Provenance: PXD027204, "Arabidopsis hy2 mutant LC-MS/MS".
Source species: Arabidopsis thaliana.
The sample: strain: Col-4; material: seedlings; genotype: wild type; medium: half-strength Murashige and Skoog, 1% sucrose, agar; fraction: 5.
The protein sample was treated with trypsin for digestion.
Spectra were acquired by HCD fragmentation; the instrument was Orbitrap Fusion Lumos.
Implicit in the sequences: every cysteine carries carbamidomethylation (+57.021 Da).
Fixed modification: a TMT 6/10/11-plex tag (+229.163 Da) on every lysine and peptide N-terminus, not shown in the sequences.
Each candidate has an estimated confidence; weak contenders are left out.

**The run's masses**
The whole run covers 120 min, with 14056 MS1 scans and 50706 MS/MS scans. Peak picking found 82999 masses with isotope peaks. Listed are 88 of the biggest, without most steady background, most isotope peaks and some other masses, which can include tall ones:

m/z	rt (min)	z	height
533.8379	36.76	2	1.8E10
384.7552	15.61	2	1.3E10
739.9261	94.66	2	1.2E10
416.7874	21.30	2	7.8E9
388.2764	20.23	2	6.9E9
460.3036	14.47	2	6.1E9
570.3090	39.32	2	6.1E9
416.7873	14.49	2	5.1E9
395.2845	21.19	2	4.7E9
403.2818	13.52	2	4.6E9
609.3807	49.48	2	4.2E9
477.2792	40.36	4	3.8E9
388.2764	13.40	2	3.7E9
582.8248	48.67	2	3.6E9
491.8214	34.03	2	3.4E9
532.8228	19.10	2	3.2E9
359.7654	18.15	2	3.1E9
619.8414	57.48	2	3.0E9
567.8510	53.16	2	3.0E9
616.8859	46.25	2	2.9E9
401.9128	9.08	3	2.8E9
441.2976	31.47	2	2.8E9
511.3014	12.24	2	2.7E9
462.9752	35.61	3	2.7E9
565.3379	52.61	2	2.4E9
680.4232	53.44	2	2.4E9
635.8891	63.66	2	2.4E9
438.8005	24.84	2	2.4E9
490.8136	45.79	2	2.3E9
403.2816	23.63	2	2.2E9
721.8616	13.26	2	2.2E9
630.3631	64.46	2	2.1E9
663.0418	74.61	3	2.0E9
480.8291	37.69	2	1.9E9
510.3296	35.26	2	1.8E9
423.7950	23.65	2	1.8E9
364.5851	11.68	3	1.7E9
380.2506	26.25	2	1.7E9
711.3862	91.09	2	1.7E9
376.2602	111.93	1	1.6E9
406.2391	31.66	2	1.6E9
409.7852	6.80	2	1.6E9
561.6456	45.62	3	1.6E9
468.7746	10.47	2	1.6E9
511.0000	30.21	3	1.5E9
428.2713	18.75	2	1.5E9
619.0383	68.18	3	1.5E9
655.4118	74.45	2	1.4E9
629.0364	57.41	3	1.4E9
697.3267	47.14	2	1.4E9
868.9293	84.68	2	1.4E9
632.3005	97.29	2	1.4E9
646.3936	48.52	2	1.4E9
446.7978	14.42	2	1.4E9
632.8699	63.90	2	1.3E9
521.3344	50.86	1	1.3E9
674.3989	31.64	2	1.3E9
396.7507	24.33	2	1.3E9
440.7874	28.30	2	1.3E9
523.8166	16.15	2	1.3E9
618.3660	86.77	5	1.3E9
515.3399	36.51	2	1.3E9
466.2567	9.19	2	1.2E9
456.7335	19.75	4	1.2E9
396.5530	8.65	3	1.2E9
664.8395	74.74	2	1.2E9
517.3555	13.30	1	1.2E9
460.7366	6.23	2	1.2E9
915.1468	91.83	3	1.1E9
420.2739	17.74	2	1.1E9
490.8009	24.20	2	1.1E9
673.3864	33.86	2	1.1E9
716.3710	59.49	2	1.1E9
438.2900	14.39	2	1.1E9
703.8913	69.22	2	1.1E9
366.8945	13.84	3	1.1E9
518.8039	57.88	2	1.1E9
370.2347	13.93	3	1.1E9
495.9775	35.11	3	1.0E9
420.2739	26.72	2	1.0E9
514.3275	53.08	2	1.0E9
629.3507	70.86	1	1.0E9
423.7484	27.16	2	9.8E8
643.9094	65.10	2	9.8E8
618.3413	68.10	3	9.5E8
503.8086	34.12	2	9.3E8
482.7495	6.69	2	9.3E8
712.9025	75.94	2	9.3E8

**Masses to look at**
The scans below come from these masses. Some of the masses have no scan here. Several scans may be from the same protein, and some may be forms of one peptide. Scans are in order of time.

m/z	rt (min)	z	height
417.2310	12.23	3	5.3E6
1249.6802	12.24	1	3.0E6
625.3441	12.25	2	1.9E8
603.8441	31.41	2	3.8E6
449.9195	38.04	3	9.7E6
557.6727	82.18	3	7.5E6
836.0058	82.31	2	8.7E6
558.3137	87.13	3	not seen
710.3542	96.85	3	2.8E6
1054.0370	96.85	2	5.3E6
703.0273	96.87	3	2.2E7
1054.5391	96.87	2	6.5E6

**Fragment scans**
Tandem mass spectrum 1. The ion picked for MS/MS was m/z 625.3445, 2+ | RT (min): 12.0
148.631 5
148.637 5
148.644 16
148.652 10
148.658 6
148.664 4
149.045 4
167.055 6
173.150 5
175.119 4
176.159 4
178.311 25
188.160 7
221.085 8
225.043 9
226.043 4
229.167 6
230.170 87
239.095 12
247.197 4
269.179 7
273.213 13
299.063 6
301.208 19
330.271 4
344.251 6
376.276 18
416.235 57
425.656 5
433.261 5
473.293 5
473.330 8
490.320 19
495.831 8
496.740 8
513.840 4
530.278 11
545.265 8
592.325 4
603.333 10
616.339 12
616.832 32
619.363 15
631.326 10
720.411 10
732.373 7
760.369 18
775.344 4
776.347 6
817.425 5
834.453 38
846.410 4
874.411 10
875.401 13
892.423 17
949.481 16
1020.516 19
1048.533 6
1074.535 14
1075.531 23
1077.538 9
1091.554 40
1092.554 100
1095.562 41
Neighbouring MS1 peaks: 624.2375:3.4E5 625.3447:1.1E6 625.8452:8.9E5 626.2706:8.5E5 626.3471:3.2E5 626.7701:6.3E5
Matched peaks:
y1 376.28
y2 490.32
y3 619.36
y4 720.41
y5 834.45
y6 949.48
b1 301.21
b2 416.24
b3 530.28
b4 631.33
b5 760.37
b6 874.41
y2-NH3 473.29
y5-NH3 817.43
a1 273.21
a4 603.33
a5 732.37
prec-H2O 2+ 616.34
prec-NH3 2+ 616.83
intact tag 230.17
Top hit: ADNTENK
Estimated confidence: very strong, 99%
From: phosphoglucomutase (alpha-D-glucose-1,6-bisphosphate-dependent) (AT9943_LOCUS2029, A0A7G2DSK9)

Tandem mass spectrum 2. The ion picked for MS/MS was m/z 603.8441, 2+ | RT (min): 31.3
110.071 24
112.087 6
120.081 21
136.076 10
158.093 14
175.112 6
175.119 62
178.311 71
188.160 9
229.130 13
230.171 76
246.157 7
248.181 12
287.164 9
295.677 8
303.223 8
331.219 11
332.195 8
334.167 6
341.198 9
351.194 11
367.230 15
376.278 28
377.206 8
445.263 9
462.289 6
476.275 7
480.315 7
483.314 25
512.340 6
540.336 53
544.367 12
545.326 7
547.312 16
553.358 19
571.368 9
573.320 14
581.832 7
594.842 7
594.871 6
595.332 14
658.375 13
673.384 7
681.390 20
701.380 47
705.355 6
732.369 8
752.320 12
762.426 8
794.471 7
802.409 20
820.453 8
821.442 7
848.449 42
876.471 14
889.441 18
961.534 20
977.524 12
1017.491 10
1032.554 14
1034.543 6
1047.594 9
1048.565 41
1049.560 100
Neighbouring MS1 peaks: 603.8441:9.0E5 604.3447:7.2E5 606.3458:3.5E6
Matched peaks:
y1 175.12
y2 246.16
y6 762.43
y7 876.47
b1 331.22
b2 445.26
b3 573.32
b4 701.38
b5 848.45
b6 961.53
y1-NH3 158.09
y2-NH3 229.13
a1 303.22
a3 545.33
a4 673.38
a5 820.45
prec-H2O 2+ 594.84
prec-NH3 2+ 595.33
immonium R-NH3 112.09
immonium F 120.08
intact tag 230.17
Top hit: TNQQFLAR
Estimated confidence: very strong, 99%
From: phosphoglucomutase (alpha-D-glucose-1,6-bisphosphate-dependent) (AT9943_LOCUS2029, A0A7G2DSK9)

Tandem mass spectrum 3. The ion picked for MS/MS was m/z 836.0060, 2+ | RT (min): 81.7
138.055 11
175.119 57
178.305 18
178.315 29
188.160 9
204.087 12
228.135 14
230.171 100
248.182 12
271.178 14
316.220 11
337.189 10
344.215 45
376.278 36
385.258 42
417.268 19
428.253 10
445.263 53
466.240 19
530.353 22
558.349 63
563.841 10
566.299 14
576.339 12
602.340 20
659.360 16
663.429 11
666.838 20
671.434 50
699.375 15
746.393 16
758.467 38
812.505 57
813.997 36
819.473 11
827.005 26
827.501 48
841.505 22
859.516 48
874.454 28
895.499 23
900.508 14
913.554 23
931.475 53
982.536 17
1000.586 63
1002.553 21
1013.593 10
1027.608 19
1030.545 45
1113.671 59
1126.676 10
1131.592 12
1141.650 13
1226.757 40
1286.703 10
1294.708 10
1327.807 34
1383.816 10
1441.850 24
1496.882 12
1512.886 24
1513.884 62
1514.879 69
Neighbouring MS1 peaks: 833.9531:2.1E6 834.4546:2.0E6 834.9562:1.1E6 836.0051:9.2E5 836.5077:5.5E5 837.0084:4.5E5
Matched peaks:
y1 175.12
y8 812.51
y9 913.55
y10 1000.59
y11 1113.67
y12 1226.76
y13 1327.81
b1 344.22
b2 445.26
b3 558.35
b4 671.43
b5 758.47
b6 859.52
b8 1027.61
b9 1126.68
b12 1383.82
y2-NH3 271.18
b6-H2O 841.51
a1 316.22
a2 417.27
a3 530.35
prec-H2O 2+ 827.01
prec-NH3 2+ 827.50
intact tag 230.17
Top hit: NTLLSTPAVSAVIR
Estimated confidence: very strong, 99%
From: phosphoglucomutase (alpha-D-glucose-1,6-bisphosphate-dependent) (AT9943_LOCUS2029, A0A7G2DSK9)

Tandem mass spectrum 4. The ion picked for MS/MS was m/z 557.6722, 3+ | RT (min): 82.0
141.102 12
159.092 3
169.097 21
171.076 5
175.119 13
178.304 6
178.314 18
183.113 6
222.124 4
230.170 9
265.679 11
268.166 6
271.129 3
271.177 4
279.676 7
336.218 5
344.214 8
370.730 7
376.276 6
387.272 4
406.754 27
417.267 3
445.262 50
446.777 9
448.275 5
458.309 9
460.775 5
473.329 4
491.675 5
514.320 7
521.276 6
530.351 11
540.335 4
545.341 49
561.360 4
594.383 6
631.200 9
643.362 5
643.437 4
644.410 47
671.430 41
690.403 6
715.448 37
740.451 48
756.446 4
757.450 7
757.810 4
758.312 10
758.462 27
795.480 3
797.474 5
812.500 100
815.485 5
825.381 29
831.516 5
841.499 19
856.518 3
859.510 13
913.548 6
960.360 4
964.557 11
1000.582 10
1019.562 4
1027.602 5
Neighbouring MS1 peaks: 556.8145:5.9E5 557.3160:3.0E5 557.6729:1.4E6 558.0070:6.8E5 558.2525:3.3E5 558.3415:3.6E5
The same neutral mass as scan 3, in a different charge state and at about the same time. Shared peaks include that scan's b4, b5, b6, b8, y1, y8, y9 and y10.
Matched peaks:
y1 175.12
y3 387.27
y4 458.31
y5 545.34
y6 644.41
y7 715.45
y8 812.50
y8 2+ 406.75
y9 913.55
y10 1000.58
b1 344.21
b2 445.26
b4 671.43
b5 758.46
b6 859.51
b8 1027.60
y2-NH3 271.18
y8-NH3 795.48
y9-H2O 2+ 448.28
b3-H2O 540.34
b5-H2O 740.45
b6-H2O 841.50
a2 417.27
a3 530.35
a4 643.44
a6 831.52
PA-CO internal 141.10
PA internal 169.10
PAV internal 268.17
intact tag 230.17
Top hit: NTLLSTPAVSAVIR
Estimated confidence: very strong, 99%
From: phosphoglucomutase (alpha-D-glucose-1,6-bisphosphate-dependent) (AT9943_LOCUS2029, A0A7G2DSK9)

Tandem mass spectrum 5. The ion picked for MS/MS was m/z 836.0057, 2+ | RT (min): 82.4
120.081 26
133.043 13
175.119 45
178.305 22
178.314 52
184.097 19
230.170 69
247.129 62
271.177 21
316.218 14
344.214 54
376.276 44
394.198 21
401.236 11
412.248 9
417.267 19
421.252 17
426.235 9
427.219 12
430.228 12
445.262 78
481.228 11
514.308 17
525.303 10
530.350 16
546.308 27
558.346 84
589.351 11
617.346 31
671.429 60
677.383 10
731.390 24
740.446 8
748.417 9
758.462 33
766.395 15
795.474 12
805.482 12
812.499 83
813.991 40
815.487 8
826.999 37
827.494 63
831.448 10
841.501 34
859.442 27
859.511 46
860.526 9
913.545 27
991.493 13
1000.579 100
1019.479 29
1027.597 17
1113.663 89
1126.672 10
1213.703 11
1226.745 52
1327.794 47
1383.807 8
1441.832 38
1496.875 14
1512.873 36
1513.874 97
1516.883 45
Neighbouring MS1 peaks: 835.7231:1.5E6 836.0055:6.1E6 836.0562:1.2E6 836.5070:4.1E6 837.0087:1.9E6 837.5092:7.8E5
The same precursor as scan 3. Shared peaks include that scan's b12, y1, y8, y9, y10, y11, y12 and y13.
Matched peaks:
y1 175.12
y8 812.50
y9 913.55
y10 1000.58
y11 1113.66
y12 1226.75
y13 1327.79
b1 344.21
b2 445.26
b3 558.35
b4 671.43
b5 758.46
b6 859.51
b8 1027.60
b9 1126.67
b10 1213.70
b12 1383.81
y2-NH3 271.18
y8-NH3 795.47
b5-H2O 740.45
b6-H2O 841.50
a1 316.22
a2 417.27
a3 530.35
prec-H2O 2+ 827.00
prec-NH3 2+ 827.49
PAVSA internal 426.24
PAVSAV internal 525.30
intact tag 230.17
Top hit: NTLLSTPAVSAVIR
Estimated confidence: very strong, 99%
From: phosphoglucomutase (alpha-D-glucose-1,6-bisphosphate-dependent) (AT9943_LOCUS2029, A0A7G2DSK9)

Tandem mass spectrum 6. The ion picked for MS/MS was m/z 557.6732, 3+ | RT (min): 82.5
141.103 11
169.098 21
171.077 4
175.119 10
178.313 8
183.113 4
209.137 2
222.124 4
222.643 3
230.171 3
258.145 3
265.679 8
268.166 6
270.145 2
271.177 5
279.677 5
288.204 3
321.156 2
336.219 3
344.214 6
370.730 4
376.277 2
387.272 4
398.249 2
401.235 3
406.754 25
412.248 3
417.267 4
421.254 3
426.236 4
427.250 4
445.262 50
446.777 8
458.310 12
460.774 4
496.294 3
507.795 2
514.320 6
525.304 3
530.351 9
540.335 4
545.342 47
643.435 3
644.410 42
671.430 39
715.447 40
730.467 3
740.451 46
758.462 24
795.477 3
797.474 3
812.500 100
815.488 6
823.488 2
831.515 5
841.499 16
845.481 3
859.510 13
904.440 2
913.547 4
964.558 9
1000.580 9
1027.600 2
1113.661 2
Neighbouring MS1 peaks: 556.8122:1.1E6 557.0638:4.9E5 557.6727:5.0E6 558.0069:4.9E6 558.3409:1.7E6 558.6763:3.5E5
The same neutral mass as scan 3, at another charge. Recurring here: that scan's b5, b6, b8, y1, y8, y9, y10 and y11.
Matched peaks:
y1 175.12
y2 288.20
y3 387.27
y4 458.31
y5 545.34
y6 644.41
y7 715.45
y8 812.50
y8 2+ 406.75
y9 913.55
y10 1000.58
y11 1113.66
b1 344.21
b2 445.26
b4 671.43
b5 758.46
b6 859.51
b8 1027.60
y2-NH3 271.18
y8-NH3 795.48
b2-H2O 427.25
b3-H2O 540.34
b5-H2O 740.45
b6-H2O 841.50
a2 417.27
a3 530.35
a4 643.44
a5 730.47
a6 831.52
PA-CO internal 141.10
PA internal 169.10
AVS internal 258.15
PAV internal 268.17
TPA internal 270.15
PAVSA internal 426.24
PAVSAV internal 525.30
intact tag 230.17
Top hit: NTLLSTPAVSAVIR
Estimated confidence: very strong, 99%
From: phosphoglucomutase (alpha-D-glucose-1,6-bisphosphate-dependent) (AT9943_LOCUS2029, A0A7G2DSK9)

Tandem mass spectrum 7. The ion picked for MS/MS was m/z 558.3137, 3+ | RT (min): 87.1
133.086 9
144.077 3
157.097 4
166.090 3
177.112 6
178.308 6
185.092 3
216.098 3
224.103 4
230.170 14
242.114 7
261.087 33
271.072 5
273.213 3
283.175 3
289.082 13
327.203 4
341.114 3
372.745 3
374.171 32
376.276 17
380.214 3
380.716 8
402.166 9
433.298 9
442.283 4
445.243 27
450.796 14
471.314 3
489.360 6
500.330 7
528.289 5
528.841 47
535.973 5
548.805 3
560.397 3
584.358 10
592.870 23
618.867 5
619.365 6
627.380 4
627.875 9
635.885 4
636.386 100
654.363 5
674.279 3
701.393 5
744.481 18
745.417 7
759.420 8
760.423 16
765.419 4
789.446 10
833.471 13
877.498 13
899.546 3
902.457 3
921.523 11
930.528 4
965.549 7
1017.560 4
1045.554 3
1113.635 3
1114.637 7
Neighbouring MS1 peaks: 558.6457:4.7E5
Matched peaks: none made
Top hit: none found

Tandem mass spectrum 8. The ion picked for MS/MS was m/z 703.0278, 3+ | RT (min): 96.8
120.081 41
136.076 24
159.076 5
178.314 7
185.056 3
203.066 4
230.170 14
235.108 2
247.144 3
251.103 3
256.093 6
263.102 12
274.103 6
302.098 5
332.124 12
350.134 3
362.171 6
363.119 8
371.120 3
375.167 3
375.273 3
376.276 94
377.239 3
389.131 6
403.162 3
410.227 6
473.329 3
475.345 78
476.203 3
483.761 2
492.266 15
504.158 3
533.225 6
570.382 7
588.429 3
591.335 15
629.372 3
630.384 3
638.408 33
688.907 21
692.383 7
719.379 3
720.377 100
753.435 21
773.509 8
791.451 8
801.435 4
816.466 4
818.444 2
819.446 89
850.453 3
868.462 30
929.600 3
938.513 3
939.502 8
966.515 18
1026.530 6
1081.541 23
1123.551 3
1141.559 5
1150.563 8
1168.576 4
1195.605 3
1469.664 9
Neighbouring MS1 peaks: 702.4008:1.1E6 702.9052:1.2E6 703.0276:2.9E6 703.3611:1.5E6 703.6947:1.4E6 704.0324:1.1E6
Matched peaks:
y1 376.28
y2 475.35
y3 638.41
y4 753.44
y5 868.46
y6 939.50
y7 1026.53
y8 1141.56
b1 377.24
b2 492.27
b3 591.34
b4 720.38
b5 819.45
b6 966.52
b7 1081.54
b8 1168.58
b11 1469.66
y5-H2O 850.45
y8-H2O 1123.55
b5-H2O 801.44
b8-H2O 1150.56
a4 692.38
a5 791.45
a6 938.51
SA internal 159.08
DS-H2O internal 185.06
DS internal 203.07
FD-CO internal 235.11
VF internal 247.14
DSA-H2O internal 256.09
FD internal 263.10
DSA internal 274.10
ADD internal 302.10
FDS-H2O internal 332.12
FDS internal 350.13
VFD internal 362.17
DSAD internal 389.13
immonium F 120.08
immonium Y 136.08
intact tag 230.17
Top hit: FDVEVFDSADDYVK
Estimated confidence: very strong, 99%
From: phosphoglucomutase (alpha-D-glucose-1,6-bisphosphate-dependent) (AT9943_LOCUS2029, A0A7G2DSK9)

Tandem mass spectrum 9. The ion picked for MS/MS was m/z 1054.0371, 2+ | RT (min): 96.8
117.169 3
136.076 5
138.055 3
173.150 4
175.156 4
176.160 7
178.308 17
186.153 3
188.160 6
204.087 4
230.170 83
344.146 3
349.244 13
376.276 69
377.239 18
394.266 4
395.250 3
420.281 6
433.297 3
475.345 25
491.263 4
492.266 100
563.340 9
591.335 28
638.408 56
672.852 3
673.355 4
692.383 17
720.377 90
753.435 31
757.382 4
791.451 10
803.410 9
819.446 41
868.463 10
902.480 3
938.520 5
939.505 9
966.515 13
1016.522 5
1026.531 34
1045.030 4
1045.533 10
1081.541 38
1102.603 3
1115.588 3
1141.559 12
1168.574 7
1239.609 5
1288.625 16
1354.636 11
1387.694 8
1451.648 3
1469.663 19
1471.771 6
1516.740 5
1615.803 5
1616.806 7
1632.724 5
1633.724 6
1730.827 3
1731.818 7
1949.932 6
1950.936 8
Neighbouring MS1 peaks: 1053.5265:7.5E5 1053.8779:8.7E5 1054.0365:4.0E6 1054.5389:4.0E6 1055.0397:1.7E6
Same neutral mass as scan 8, at another charge and at about the same time. The peaks in common include that scan's y1, y2, y3, y4, y5, y6, y7 and y8.
Matched peaks:
y1 376.28
y2 475.35
y3 638.41
y4 753.44
y5 868.46
y6 939.51
y7 1026.53
y8 1141.56
y9 1288.63
y10 1387.69
y11 1516.74
y12 1615.80
y13 1730.83
b1 377.24
b2 492.27
b3 591.34
b4 720.38
b5 819.45
b6 966.52
b7 1081.54
b8 1168.57
b9 1239.61
b10 1354.64
b11 1469.66
b12 1632.72
b11-H2O 1451.65
a1 349.24
a3 563.34
a4 692.38
a5 791.45
a6 938.52
prec-H2O 2+ 1045.03
prec-NH3 2+ 1045.53
DVE internal 344.15
immonium Y 136.08
intact tag 230.17
y12 isotope 1616.81
b12 isotope 1633.72
y13 isotope 1731.82
Top hit: FDVEVFDSADDYVK
Estimated confidence: very strong, 99%
From: phosphoglucomutase (alpha-D-glucose-1,6-bisphosphate-dependent) (AT9943_LOCUS2029, A0A7G2DSK9)

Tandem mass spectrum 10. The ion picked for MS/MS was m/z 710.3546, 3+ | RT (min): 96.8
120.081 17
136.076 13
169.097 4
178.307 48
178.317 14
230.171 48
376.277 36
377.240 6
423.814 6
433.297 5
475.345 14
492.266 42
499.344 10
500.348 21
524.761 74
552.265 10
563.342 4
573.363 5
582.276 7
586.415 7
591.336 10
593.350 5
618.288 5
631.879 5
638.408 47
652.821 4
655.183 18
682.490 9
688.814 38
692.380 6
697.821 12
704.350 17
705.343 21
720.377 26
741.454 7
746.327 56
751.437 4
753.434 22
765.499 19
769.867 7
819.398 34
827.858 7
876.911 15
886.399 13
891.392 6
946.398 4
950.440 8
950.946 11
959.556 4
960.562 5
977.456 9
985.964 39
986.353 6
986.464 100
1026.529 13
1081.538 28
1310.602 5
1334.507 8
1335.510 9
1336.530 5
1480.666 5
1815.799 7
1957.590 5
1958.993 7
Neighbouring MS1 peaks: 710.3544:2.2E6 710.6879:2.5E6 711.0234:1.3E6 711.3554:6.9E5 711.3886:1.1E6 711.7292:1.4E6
Relative to scan 8, this peptide measures about 21.98 Da heavier. Recurring here: that scan's b2, b3, b4, b7, y1, y2, y3 and y4.
Matched peaks:
y1 376.28
y2 475.35
y3 638.41
y4 753.43
y7 2+ 524.76
y8 2+ 582.28
y9 1310.60
y10 2+ 705.34
y11 2+ 769.87
y12 2+ 819.40
y13 2+ 876.91
b1 377.24
b2 492.27
b3 591.34
b4 720.38
b7 1081.54
a3 563.34
a4 692.38
prec-H2O 3+ 704.35
immonium F 120.08
immonium Y 136.08
intact tag 230.17
Top hit: FDVEVFDSADDYVK with a sodium ion in place of a proton (+21.982 Da) (unlocalised)
Estimated confidence: strong, 90%
From: phosphoglucomutase (alpha-D-glucose-1,6-bisphosphate-dependent) (AT9943_LOCUS2029, A0A7G2DSK9)

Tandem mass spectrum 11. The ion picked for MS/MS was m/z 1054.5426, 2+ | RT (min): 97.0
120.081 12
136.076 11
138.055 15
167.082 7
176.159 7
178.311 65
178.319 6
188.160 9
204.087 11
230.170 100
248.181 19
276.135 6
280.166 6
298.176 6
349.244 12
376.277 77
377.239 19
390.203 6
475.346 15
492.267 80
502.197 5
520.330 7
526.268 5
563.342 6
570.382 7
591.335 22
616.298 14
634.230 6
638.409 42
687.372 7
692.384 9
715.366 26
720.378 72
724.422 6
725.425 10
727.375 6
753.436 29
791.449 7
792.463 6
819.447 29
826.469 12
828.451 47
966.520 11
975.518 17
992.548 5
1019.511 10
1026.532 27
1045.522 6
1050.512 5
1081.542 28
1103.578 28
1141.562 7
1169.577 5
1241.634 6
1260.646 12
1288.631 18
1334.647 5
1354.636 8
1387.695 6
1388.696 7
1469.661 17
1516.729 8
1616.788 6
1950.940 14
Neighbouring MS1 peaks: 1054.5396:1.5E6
Matched peaks:
y1 376.28
y2 475.35
y3 638.41
y4 753.44
y7 1026.53
y8 1141.56
y9 1288.63
y10 1387.70
y11 1516.73
b1 377.24
b2 492.27
b3 591.34
b4 720.38
b5 819.45
b6 966.52
b7 1081.54
b10 1354.64
b11 1469.66
a1 349.24
a3 563.34
a4 692.38
a5 791.45
prec-NH3 2+ 1045.52
immonium F 120.08
immonium Y 136.08
intact tag 230.17
y10 isotope 1388.70
Top hit: FDVEVFDSADDYVK picked at isotope +1
Estimated confidence: very strong, 99%
From: phosphoglucomutase (alpha-D-glucose-1,6-bisphosphate-dependent) (AT9943_LOCUS2029, A0A7G2DSK9)

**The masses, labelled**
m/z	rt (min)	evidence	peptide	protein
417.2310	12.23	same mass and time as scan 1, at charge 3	ADNTENK	phosphoglucomutase (alpha-D-glucose-1,6-bisphosphate-dependent) (A0A7G2DSK9)
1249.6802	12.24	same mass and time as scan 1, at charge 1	ADNTENK	phosphoglucomutase (alpha-D-glucose-1,6-bisphosphate-dependent) (A0A7G2DSK9)
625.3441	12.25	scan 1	ADNTENK	phosphoglucomutase (alpha-D-glucose-1,6-bisphosphate-dependent) (A0A7G2DSK9)
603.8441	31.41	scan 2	TNQQFLAR	phosphoglucomutase (alpha-D-glucose-1,6-bisphosphate-dependent) (A0A7G2DSK9)
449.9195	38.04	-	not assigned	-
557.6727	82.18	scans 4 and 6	NTLLSTPAVSAVIR	phosphoglucomutase (alpha-D-glucose-1,6-bisphosphate-dependent) (A0A7G2DSK9)
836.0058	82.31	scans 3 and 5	NTLLSTPAVSAVIR	phosphoglucomutase (alpha-D-glucose-1,6-bisphosphate-dependent) (A0A7G2DSK9)
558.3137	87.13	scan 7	not assigned	-
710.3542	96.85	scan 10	FDVEVFDSADDYVK + a sodium ion in place of a proton (+21.982 Da) (site open)	phosphoglucomutase (alpha-D-glucose-1,6-bisphosphate-dependent) (A0A7G2DSK9)
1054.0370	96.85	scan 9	FDVEVFDSADDYVK	phosphoglucomutase (alpha-D-glucose-1,6-bisphosphate-dependent) (A0A7G2DSK9)
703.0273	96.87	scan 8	FDVEVFDSADDYVK	phosphoglucomutase (alpha-D-glucose-1,6-bisphosphate-dependent) (A0A7G2DSK9)
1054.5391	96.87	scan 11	FDVEVFDSADDYVK picked at isotope +1	phosphoglucomutase (alpha-D-glucose-1,6-bisphosphate-dependent) (A0A7G2DSK9)

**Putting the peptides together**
- Scans 1, 2, 3, 4, 5, 6, 8, 9, 10 and 11: 4 peptides of phosphoglucomutase (alpha-D-glucose-1,6-bisphosphate-dependent) (AT9943_LOCUS2029, A0A7G2DSK9). These scans cover residues 283-289, 390-397, 941-954 and 1039-1052 of its 1433 residues.